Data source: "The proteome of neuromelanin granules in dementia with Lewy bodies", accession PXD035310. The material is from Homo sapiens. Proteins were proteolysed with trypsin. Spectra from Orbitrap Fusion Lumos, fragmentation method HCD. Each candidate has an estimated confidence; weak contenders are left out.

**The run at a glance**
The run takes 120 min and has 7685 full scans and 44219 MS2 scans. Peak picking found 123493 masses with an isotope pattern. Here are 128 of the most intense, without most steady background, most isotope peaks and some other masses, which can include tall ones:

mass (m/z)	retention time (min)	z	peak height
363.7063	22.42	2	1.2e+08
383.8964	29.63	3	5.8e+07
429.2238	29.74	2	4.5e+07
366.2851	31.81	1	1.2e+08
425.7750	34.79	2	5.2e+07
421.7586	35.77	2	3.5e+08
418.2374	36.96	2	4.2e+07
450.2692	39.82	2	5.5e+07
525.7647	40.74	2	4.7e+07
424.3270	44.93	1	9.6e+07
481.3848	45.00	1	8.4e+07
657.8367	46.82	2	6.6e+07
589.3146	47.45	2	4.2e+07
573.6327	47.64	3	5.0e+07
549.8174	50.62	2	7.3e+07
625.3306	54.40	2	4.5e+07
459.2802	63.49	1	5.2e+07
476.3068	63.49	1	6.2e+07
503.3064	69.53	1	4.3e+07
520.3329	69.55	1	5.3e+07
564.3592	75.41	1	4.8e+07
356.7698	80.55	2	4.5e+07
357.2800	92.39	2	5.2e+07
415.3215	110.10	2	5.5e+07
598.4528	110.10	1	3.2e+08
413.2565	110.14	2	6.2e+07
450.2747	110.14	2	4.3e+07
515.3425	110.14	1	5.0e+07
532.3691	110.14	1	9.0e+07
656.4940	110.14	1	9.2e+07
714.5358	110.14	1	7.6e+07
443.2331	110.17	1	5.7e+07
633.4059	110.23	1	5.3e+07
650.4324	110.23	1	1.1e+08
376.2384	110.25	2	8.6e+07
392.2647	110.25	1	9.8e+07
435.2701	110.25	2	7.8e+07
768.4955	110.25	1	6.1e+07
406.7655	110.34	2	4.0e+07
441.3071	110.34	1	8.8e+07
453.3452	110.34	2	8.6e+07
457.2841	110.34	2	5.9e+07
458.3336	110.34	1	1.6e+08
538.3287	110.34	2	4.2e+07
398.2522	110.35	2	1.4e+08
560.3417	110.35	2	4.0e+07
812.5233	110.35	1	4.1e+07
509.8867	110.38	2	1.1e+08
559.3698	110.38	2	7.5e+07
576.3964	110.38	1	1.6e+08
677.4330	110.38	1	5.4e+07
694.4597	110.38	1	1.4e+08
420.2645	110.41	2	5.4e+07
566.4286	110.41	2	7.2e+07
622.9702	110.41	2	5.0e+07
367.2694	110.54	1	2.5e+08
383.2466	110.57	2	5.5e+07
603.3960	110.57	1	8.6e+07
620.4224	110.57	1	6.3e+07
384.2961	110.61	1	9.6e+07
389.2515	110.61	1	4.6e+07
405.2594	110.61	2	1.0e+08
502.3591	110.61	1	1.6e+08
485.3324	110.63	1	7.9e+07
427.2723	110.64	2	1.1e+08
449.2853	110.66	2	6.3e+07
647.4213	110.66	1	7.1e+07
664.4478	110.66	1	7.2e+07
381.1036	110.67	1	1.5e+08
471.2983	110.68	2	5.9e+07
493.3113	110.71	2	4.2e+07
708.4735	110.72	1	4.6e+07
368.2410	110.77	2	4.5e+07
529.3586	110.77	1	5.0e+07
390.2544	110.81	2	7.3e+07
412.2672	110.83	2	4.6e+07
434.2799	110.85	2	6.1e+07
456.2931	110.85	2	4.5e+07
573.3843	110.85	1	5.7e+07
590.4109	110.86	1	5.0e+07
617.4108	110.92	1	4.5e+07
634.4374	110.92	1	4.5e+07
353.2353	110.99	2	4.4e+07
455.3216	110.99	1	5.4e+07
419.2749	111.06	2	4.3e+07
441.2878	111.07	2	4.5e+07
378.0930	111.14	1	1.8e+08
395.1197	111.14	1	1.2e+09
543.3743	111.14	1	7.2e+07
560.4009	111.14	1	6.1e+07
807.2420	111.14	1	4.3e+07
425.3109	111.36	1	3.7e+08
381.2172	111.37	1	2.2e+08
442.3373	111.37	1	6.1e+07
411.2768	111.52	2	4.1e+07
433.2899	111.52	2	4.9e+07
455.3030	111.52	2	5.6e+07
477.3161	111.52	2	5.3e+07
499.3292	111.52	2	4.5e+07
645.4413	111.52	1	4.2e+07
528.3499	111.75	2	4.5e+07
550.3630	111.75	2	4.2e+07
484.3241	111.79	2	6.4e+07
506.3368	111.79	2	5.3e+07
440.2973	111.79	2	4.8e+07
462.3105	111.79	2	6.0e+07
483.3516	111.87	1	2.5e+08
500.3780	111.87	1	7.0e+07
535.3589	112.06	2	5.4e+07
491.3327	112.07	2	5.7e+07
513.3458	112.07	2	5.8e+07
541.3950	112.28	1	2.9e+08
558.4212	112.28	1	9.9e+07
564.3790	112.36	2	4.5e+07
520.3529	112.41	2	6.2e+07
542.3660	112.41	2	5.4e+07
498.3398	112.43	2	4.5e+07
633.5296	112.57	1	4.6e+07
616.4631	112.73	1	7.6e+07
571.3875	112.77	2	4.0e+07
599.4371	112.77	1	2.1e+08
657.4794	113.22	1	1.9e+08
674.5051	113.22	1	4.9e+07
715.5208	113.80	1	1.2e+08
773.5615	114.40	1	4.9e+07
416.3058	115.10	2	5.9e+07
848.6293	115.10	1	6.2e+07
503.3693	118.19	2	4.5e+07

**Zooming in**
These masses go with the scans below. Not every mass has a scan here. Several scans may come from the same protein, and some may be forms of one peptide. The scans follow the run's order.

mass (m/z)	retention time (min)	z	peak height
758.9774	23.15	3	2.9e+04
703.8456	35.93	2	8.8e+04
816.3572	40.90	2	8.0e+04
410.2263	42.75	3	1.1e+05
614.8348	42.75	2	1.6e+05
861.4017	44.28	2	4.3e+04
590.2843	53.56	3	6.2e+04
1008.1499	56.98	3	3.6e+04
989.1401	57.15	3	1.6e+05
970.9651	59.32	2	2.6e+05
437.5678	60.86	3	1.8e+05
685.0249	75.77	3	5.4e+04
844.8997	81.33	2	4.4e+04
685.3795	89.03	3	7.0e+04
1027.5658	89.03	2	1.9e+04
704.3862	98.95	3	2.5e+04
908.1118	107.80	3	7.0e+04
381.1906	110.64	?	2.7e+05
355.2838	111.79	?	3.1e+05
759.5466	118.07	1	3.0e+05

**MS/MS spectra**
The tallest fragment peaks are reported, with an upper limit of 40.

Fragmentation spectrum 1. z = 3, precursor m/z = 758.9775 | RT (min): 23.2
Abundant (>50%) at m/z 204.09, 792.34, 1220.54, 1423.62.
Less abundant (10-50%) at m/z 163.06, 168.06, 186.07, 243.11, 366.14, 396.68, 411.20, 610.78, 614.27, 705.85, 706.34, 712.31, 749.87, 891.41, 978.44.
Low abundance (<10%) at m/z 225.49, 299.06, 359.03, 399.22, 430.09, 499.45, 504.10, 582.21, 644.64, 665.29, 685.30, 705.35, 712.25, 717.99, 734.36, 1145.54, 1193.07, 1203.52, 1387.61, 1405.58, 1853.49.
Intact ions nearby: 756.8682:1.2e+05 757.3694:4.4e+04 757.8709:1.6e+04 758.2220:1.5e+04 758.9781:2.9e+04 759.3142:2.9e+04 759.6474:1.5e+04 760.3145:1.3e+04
Leading candidate: N[Glycan:HexNAc2Hex4]QSVPLSC[Carbamidomethyl]C[Carbamidomethyl]R
Confidence: 0.90
Lower-ranked matches: n/a
From: Tetraspanin-3 (TSPAN3, O60637)
Annotated peaks:
| m/z | ion |
|---|---|
| 168.06 | HexNAc-2H2O oxonium |
| 186.07 | HexNAc-H2O oxonium |
| 204.09 | HexNAc oxonium |
| 243.11 | b2 |
| 366.14 | HexHexNAc oxonium |
| 396.68 | y6(2+) |
| 411.20 | b4-H2O |
| 582.21 | y4 |
| 610.78 | Y0(2+) |
| 712.31 | Y1(2+) |
| 792.34 | y6 |
| 891.41 | y7 |
| 978.44 | y8 |
| 1220.54 | Y0 |
| 1423.62 | Y1 |

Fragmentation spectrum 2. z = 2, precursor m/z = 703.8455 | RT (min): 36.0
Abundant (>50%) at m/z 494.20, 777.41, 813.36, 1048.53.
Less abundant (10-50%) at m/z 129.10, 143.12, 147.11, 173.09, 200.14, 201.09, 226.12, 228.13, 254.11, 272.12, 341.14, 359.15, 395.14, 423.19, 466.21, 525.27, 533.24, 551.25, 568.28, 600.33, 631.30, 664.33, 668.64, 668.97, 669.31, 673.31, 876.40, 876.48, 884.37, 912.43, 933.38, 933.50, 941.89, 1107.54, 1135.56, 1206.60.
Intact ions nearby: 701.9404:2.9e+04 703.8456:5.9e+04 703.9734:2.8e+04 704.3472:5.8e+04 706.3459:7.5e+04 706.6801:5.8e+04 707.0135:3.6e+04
Leading candidate: EAASN[Deamidated]GVLIQM[Oxidation]EK
Confidence: 0.99
Lower-ranked matches: n/a
From: Cerebellin-1 (CBLN1, P23435)
Annotated peaks:
| m/z | ion |
|---|---|
| 129.10 | y1-H2O |
| 147.11 | y1 |
| 173.09 | a2 |
| 201.09 | b2 |
| 254.11 | b3-H2O |
| 272.12 | b3 |
| 341.14 | b4-H2O |
| 359.15 | b4 |
| 423.19 | y3 |
| 533.24 | y4-H2O |
| 551.25 | y4 |
| 568.28 | y10(2+) |
| 600.33 | y5-CH4SO |
| 664.33 | y5 |
| 777.41 | y6 |
| 876.48 | y7 |
| 933.50 | y8 |
| 1048.53 | y9 |
| 1135.56 | y10 |
| 1206.60 | y11 |

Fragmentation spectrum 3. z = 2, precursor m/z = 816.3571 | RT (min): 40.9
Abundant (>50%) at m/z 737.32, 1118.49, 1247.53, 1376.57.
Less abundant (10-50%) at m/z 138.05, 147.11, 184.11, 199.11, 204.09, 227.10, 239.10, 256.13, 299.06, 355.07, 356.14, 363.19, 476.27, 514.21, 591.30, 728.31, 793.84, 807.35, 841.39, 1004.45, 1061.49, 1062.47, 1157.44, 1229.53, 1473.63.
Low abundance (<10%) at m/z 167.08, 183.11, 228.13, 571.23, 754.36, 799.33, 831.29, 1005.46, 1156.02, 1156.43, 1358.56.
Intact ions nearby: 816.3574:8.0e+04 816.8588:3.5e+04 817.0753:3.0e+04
Leading candidate: [Carbamidomethyl]-TPEEGGYSYDISEK
Confidence: 0.75
Lower-ranked matches: n/a
From: Microtubule-associated protein 1B (MAP1B, P46821), if the peptide is right
Annotated peaks:
| m/z | ion |
|---|---|
| 147.11 | y1 |
| 199.11 | internal PE-CO |
| 227.10 | internal PE |
| 228.13 | a2 |
| 256.13 | b2 |
| 356.14 | internal PEE |
| 363.19 | y3 |
| 476.27 | y4 |
| 514.21 | b4 |
| 571.23 | b5 |
| 591.30 | y5 |
| 728.31 | y13-H2O(2+) |
| 737.32 | y13(2+) |
| 754.36 | y6 |
| 807.35 | parent-H2O(2+) |
| 841.39 | y7 |
| 1004.45 | y8 |
| 1118.49 | y10 |
| 1156.43 | b10 |
| 1157.44 | b10 13C |
| 1229.53 | y11-H2O |
| 1247.53 | y11 |
| 1358.56 | y12-H2O |
| 1376.57 | y12 |
| 1473.63 | y13 |

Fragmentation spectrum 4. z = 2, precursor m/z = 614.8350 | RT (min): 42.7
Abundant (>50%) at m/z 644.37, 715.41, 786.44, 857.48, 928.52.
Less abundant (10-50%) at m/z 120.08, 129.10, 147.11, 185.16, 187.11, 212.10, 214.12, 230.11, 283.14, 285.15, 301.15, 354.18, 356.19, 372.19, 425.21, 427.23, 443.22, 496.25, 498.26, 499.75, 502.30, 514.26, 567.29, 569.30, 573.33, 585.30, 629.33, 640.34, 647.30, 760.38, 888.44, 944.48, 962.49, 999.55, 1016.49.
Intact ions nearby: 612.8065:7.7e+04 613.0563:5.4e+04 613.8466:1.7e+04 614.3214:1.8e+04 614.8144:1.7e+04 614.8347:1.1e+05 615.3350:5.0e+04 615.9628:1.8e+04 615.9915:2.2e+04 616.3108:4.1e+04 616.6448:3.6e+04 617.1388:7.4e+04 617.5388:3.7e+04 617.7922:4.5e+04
Leading candidate: [Carbamidomethyl]-VATNAAAQNAIK
Confidence: 0.40
Lower-ranked matches: n/a
From: Talin-2 (TLN2, Q9Y4G6), if the peptide is right
Annotated peaks:
| m/z | ion |
|---|---|
| 129.10 | a1 |
| 147.11 | y1 |
| 214.12 | internal AAA |
| 425.21 | b4-H2O |
| 427.23 | internal QNAI |
| 443.22 | b4 |
| 496.25 | b5-H2O |
| 514.26 | b5 |
| 567.29 | b6-H2O |
| 573.33 | y5 |
| 585.30 | b6 |
| 644.37 | y6 |
| 715.41 | y7 |
| 786.44 | y8 |

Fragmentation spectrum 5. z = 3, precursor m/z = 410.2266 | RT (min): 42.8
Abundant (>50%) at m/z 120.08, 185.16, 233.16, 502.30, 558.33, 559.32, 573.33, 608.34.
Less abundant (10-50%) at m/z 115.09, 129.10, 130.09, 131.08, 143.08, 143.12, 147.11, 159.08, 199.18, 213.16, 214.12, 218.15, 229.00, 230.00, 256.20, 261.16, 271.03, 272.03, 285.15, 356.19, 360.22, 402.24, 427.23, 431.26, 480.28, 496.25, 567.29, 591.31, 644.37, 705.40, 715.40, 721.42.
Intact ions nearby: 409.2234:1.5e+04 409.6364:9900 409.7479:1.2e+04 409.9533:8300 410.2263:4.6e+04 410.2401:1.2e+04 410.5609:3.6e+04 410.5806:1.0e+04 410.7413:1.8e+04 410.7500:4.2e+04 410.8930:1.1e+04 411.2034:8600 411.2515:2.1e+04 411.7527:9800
Leading candidate: [Carbamidomethyl]-VATNAAAQNAIK
Confidence: 0.35
Lower-ranked matches: n/a
From: Talin-2 (TLN2, Q9Y4G6), if the peptide is right
Annotated peaks:
| m/z | ion |
|---|---|
| 129.10 | a1 |
| 130.09 | y1-NH3 |
| 147.11 | y1 |
| 496.25 | b5-H2O |
| 567.29 | b6-H2O |
| 573.33 | y5 |
| 644.37 | y6 |
| 715.40 | y7 |

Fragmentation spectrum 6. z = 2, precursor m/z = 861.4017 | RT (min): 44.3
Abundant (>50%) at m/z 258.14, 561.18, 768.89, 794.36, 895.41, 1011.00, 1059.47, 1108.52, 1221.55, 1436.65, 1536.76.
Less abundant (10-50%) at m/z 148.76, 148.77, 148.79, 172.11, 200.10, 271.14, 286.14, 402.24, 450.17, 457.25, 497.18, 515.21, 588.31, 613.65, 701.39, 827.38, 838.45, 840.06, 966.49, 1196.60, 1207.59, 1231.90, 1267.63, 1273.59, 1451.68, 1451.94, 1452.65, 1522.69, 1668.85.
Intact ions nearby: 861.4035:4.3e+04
Leading candidate: [Carbamidomethyl]-AAAEDVNVTFEDQQK
Confidence: 0.35
Lower-ranked matches: n/a
From: Prefoldin subunit 4 (PFDN4, Q9NQP4), if the peptide is right
Annotated peaks:
| m/z | ion |
|---|---|
| 172.11 | a2 |
| 200.10 | b2 |
| 258.14 | y2-NH3 |
| 271.14 | b3 |
| 515.21 | b5 |
| 794.36 | y6 |
| 827.38 | b8 |
| 895.41 | y7 |
| 1108.52 | y9 |
| 1207.59 | y10 |
| 1522.69 | y13 |

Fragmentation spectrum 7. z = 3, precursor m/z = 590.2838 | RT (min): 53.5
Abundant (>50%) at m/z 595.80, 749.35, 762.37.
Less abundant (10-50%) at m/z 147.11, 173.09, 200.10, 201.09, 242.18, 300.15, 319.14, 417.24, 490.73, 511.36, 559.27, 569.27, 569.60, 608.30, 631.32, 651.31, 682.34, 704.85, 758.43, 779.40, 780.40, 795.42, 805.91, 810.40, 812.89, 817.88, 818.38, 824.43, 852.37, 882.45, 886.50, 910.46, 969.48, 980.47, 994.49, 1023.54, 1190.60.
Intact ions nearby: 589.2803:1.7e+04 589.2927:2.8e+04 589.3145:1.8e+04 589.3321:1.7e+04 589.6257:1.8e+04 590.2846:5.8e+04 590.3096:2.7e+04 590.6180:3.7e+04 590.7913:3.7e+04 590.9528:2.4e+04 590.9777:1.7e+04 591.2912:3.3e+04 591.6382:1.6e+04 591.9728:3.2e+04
Leading candidate: [Carbamidomethyl]-STDFAPIKEDFGQEK
Confidence: 0.75
Lower-ranked matches: n/a
From: Microtubule-associated protein 1B (MAP1B, P46821), if the peptide is right
Annotated peaks:
| m/z | ion |
|---|---|
| 147.11 | y1 |
| 242.18 | internal IK |
| 490.73 | y8(2+) |
| 595.80 | y10(2+) |
| 608.30 | y5 |
| 631.32 | y11(2+) |
| 704.85 | y12(2+) |
| 762.37 | y13(2+) |
| 812.89 | y14(2+) |
| 852.37 | y7 |
| 980.47 | y8 |
| 1190.60 | y10 |

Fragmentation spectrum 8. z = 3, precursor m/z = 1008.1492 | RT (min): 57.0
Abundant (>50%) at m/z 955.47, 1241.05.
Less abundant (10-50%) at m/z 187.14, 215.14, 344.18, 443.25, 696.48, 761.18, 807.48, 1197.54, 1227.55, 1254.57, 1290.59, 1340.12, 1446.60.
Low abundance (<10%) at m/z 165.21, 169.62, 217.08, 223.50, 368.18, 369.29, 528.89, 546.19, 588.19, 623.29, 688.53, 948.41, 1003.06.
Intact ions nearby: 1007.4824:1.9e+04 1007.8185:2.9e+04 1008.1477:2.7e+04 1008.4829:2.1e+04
Leading candidate: TLEVVSPSQSVTGSAGH[Carbamidomethyl]TPYYQSPTDEK
Confidence: 0.35
Lower-ranked matches: n/a
From: Microtubule-associated protein 1B (MAP1B, P46821), if the peptide is right
Annotated peaks:
| m/z | ion |
|---|---|
| 187.14 | a2 |
| 215.14 | b2 |
| 217.08 | internal TD |
| 344.18 | b3 |
| 443.25 | b4 |
| 948.41 | y17(2+) |
| 1197.54 | y22(2+) |
| 1227.55 | y10 |
| 1241.05 | y23(2+) |
| 1290.59 | y24(2+) |
| 1340.12 | y25(2+) |

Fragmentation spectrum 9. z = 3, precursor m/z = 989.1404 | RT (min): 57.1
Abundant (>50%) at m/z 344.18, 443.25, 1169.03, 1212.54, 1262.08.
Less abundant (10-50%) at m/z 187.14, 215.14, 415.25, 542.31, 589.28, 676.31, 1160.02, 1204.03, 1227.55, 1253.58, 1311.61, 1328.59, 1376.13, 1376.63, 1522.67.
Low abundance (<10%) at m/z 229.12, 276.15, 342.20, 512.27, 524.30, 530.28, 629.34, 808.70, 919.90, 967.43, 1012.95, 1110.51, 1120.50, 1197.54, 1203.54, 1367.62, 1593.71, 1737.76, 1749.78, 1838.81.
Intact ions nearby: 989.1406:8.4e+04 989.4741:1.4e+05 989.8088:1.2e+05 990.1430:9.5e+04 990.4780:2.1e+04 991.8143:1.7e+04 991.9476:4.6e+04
Leading candidate: TLEVVSPSQSVTGSAGHTPYYQSPTDEK
Confidence: 0.99
Lower-ranked matches: n/a
From: Microtubule-associated protein 1B (MAP1B, P46821)
Annotated peaks:
| m/z | ion |
|---|---|
| 187.14 | a2 |
| 215.14 | b2 |
| 229.12 | internal EV |
| 276.15 | y2 |
| 342.20 | internal LEV |
| 344.18 | b3 |
| 415.25 | a4 |
| 443.25 | b4 |
| 524.30 | b5-H2O |
| 542.31 | b5 |
| 589.28 | y5 |
| 629.34 | b6 |
| 676.31 | y6 |
| 919.90 | y17(2+) |
| 967.43 | y8 |
| 1012.95 | y19(2+) |
| 1120.50 | y21(2+) |
| 1160.02 | y22-H2O(2+) |
| 1169.03 | y22(2+) |
| 1203.54 | y23-H2O(2+) |
| 1204.03 | y23-NH3(2+) |
| 1212.54 | y23(2+) |
| 1227.55 | y10 |
| 1262.08 | y24(2+) |
| 1311.61 | y25(2+) |
| 1328.59 | y11 |
| 1367.62 | y26-NH3(2+) |
| 1376.13 | y26(2+) |
| 1376.63 | y26(2+) 13C |
| 1522.67 | y13 |
| 1593.71 | y14 |
| 1737.76 | y16 |
| 1838.81 | y17 |

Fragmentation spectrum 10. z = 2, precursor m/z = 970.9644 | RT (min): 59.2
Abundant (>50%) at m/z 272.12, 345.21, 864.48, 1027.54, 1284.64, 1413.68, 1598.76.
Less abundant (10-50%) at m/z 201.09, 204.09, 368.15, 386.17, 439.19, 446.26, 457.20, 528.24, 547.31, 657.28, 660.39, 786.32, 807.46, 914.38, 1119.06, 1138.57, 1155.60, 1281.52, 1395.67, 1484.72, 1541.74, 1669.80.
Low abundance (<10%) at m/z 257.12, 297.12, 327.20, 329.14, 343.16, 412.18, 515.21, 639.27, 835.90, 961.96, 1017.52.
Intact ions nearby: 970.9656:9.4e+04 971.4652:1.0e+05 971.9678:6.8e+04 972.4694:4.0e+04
Leading candidate: AAEAGGAEEQYGFLTTPTK
Confidence: 0.99
Lower-ranked matches: n/a
From: Microtubule-associated protein 1B (MAP1B, P46821)
Annotated peaks:
| m/z | ion |
|---|---|
| 201.09 | internal AE |
| 257.12 | internal AGGA |
| 272.12 | b3 |
| 327.20 | y3-H2O |
| 329.14 | internal AEAG |
| 343.16 | b4 |
| 345.21 | y3 |
| 439.19 | b6-H2O |
| 446.26 | y4 |
| 457.20 | b6 |
| 528.24 | b7 |
| 547.31 | y5 |
| 639.27 | b8-H2O |
| 657.28 | b8 |
| 660.39 | y6 |
| 786.32 | b9 |
| 807.46 | y7 |
| 864.48 | y8 |
| 914.38 | b10 |
| 961.96 | parent-H2O(2+) |
| 1027.54 | y9 |
| 1138.57 | y10-NH3 |
| 1155.60 | y10 |
| 1284.64 | y11 |
| 1395.67 | y12-H2O |
| 1413.68 | y12 |
| 1484.72 | y13 |
| 1541.74 | y14 |
| 1598.76 | y15 |
| 1669.80 | y16 |

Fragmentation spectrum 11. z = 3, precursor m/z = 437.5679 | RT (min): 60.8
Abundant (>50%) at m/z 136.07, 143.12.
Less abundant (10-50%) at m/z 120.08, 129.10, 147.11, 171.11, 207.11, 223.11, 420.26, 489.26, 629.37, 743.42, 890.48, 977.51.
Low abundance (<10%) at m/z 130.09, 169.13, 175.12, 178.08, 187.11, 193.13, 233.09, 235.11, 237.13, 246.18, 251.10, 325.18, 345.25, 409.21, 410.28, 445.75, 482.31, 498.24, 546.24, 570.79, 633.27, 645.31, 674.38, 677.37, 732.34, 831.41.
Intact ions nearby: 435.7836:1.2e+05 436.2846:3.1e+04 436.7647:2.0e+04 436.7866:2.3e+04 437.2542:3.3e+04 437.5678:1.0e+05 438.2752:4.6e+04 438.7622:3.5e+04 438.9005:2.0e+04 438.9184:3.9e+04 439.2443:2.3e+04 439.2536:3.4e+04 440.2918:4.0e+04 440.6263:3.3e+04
Leading candidate: GIYSFNFHVVK
Confidence: 0.99
Lower-ranked matches: n/a
From: Cerebellin-1 (CBLN1, P23435)
Annotated peaks:
| m/z | ion |
|---|---|
| 120.08 | F immonium |
| 129.10 | y1-H2O |
| 130.09 | y1-NH3 |
| 136.07 | Y immonium |
| 143.12 | a2 |
| 147.11 | y1 |
| 171.11 | b2 |
| 207.11 | internal SF-CO |
| 223.11 | internal YS-CO |
| 233.09 | internal YS-H2O |
| 235.11 | internal SF |
| 237.13 | internal HV |
| 246.18 | y2 |
| 251.10 | internal YS |
| 345.25 | y3 |
| 445.75 | y7(2+) |
| 482.31 | y4 |
| 489.26 | y8(2+) |
| 498.24 | internal NFHV |
| 546.24 | internal FNFH |
| 570.79 | y9(2+) |
| 629.37 | y5 |
| 743.42 | y6 |
| 890.48 | y7 |
| 977.51 | y8 |

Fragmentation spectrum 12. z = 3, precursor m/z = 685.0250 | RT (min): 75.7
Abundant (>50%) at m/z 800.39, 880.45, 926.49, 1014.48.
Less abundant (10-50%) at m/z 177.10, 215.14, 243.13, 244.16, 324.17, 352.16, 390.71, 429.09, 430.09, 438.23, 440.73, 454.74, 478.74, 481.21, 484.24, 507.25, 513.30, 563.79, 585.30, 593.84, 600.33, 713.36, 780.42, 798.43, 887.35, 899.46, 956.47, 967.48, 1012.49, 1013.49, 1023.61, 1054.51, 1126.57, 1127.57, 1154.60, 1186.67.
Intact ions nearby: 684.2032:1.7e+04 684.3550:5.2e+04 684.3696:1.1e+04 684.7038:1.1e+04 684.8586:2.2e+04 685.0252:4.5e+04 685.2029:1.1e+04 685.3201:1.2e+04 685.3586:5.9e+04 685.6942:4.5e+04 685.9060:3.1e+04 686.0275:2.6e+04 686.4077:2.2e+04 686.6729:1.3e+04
Leading candidate: KLGDVSPTQIDVSQFGSFK
Confidence: 0.99
Lower-ranked matches: n/a
From: Microtubule-associated protein 1B (MAP1B, P46821)
Annotated peaks:
| m/z | ion |
|---|---|
| 390.71 | b8-H2O(2+) |
| 438.23 | y4 |
| 454.74 | b9-H2O(2+) |
| 513.30 | b5 |
| 585.30 | y5 |
| 600.33 | b6 |
| 713.36 | y6 |
| 780.42 | b8-H2O |
| 798.43 | b8 |
| 800.39 | y7 |
| 880.45 | b17(2+) |
| 899.46 | y8 |
| 926.49 | b9 |
| 1014.48 | y9 |
| 1127.57 | y10 |
| 1154.60 | b11 |

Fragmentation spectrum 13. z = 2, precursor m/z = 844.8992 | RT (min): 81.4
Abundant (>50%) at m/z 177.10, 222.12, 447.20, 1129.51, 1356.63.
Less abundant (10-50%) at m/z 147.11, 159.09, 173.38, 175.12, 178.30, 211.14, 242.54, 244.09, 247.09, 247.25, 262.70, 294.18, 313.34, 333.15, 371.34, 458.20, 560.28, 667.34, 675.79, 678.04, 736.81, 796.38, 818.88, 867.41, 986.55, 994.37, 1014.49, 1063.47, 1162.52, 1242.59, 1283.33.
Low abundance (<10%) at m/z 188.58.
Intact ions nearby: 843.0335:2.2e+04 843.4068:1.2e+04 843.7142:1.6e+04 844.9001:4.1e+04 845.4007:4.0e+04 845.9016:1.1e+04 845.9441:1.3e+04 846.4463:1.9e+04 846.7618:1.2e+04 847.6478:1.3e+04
Leading candidate: [Carbamidomethyl]-FQNIDFAEEVYTR
Confidence: 0.75
Lower-ranked matches: n/a
From: Guanine deaminase (GDA, Q9Y2T3), if the peptide is right
Annotated peaks:
| m/z | ion |
|---|---|
| 175.12 | y1 |
| 177.10 | a1 |
| 333.15 | b2 |
| 447.20 | b3 |
| 560.28 | b4 |
| 667.34 | y5 |
| 796.38 | y6 |
| 867.41 | y7 |
| 1014.49 | y8 |
| 1129.51 | y9 |
| 1242.59 | y10 |
| 1356.63 | y11 |

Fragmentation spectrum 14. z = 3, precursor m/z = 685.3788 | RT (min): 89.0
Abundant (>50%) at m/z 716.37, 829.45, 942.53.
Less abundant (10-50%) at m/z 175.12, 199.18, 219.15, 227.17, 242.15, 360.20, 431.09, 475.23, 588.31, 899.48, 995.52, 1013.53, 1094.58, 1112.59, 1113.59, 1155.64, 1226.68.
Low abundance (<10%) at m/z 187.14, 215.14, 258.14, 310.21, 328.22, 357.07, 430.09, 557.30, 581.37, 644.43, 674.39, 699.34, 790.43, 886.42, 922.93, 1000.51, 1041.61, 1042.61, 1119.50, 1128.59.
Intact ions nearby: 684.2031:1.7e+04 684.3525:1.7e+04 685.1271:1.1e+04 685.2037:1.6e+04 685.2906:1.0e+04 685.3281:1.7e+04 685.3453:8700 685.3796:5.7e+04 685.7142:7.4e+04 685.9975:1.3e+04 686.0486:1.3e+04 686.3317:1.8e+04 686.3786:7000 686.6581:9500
Leading candidate: ILTATVDNANVLLQIDNAR
Confidence: 0.99
Lower-ranked matches: n/a
From: Keratin, type I cytoskeletal 14 (KRT14, P02533) (or a close relative)
Annotated peaks:
| m/z | ion |
|---|---|
| 175.12 | y1 |
| 187.14 | internal LT-CO |
| 199.18 | a2 |
| 215.14 | internal LT |
| 227.17 | b2 |
| 242.15 | internal LQ |
| 310.21 | b3-H2O |
| 328.22 | b3 |
| 360.20 | y3 |
| 475.23 | y4 |
| 581.37 | b6-H2O |
| 588.31 | y5 |
| 699.34 | y6-NH3 |
| 716.37 | y6 |
| 829.45 | y7 |
| 899.48 | b9 |
| 942.53 | y8 |
| 995.52 | b10-H2O |
| 1013.53 | b10 |
| 1041.61 | y9 |
| 1042.61 | y9 13C |
| 1094.58 | b11-H2O |
| 1112.59 | b11 |
| 1113.59 | b11 13C |
| 1155.64 | y10 |
| 1226.68 | y11 |

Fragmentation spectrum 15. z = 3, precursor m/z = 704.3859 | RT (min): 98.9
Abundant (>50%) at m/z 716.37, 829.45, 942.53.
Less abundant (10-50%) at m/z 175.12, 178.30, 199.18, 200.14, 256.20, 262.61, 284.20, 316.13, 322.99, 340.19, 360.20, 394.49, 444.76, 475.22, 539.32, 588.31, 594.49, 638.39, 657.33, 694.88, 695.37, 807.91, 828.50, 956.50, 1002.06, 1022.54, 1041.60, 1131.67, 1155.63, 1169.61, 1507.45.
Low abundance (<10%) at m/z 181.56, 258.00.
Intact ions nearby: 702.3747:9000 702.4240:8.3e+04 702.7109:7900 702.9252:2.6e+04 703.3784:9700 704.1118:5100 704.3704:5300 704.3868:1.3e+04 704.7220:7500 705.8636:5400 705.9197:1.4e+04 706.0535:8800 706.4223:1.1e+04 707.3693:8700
Relative to scan 14, this peptide measures about 57.02 Da heavier. Shared peaks include scan 14's y1, y3, y4, y5, y6, y7, y8 and y9. Shifted by that mass: that scan's b2 to 284.20, b9 to 956.50, b11 to 1169.61.
Leading candidate: [Carbamidomethyl]-ILTATVDNANVLLQIDNAR
Confidence: 0.65
Lower-ranked matches: n/a
From: Keratin, type I cytoskeletal 14 (KRT14, P02533) (or a close relative), if the peptide is right
Annotated peaks:
| m/z | ion |
|---|---|
| 175.12 | y1 |
| 256.20 | a2 |
| 284.20 | b2 |
| 360.20 | y3 |
| 475.22 | y4 |
| 539.32 | b5-H2O |
| 588.31 | y5 |
| 638.39 | b6-H2O |
| 716.37 | y6 |
| 829.45 | y7 |
| 942.53 | y8 |
| 956.50 | b9 |
| 1041.60 | y9 |
| 1169.61 | b11 |

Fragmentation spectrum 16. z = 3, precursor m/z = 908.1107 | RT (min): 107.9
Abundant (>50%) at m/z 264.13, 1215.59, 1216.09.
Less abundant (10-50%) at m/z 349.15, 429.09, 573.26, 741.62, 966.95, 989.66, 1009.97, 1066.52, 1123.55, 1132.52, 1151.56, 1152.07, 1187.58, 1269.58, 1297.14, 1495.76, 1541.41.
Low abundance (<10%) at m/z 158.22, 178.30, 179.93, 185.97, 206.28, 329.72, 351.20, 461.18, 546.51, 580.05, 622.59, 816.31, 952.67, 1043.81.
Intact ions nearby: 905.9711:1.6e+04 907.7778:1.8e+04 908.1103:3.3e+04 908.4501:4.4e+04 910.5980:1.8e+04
Leading candidate: no peptide assigned

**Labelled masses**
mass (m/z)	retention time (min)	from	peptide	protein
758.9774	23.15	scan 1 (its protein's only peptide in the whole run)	N[Glycan:HexNAc2Hex4]QSVPLSC[Carbamidomethyl]C[Carbamidomethyl]R	TSPAN3 (rests on one peptide)
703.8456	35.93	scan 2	EAASN[Deamidated]GVLIQM[Oxidation]EK	CBLN1
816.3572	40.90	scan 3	[Carbamidomethyl]-TPEEGGYSYDISEK (uncertain)	MAP1B, if the peptide is right
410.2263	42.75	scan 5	[Carbamidomethyl]-VATNAAAQNAIK (only a guess)	TLN2, if the peptide is right
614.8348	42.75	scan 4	[Carbamidomethyl]-VATNAAAQNAIK (only a guess)	TLN2, if the peptide is right
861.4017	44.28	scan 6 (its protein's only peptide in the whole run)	[Carbamidomethyl]-AAAEDVNVTFEDQQK (only a guess)	PFDN4, if the peptide is right (rests on one peptide)
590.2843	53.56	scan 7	[Carbamidomethyl]-STDFAPIKEDFGQEK (uncertain)	MAP1B, if the peptide is right
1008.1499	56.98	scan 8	TLEVVSPSQSVTGSAGH[Carbamidomethyl]TPYYQSPTDEK (only a guess)	MAP1B, if the peptide is right
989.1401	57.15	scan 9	TLEVVSPSQSVTGSAGHTPYYQSPTDEK	MAP1B
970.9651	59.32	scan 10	AAEAGGAEEQYGFLTTPTK	MAP1B
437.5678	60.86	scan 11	GIYSFNFHVVK	CBLN1
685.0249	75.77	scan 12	KLGDVSPTQIDVSQFGSFK	MAP1B
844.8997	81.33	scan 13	[Carbamidomethyl]-FQNIDFAEEVYTR (uncertain)	GDA, if the peptide is right
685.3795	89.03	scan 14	ILTATVDNANVLLQIDNAR	KRT14 (or a close relative)
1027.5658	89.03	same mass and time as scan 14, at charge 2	ILTATVDNANVLLQIDNAR	KRT14 (or a close relative)
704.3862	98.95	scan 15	[Carbamidomethyl]-ILTATVDNANVLLQIDNAR (uncertain)	KRT14 (or a close relative), if the peptide is right
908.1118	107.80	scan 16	unknown	-
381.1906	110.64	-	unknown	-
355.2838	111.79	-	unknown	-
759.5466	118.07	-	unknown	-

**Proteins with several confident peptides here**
- Scans 2 and 11: 2 peptides of Cerebellin-1 (CBLN1, P23435). These scans cover residues 110-120 and 151-163 of its 193 residues.
- Scans 9, 10 and 12: 3 peptides of Microtubule-associated protein 1B (MAP1B, P46821). These scans cover residues 1052-1070, 1317-1344 and 1496-1514 of its 2468 residues. Scans 3, 7 and 8 may belong here too.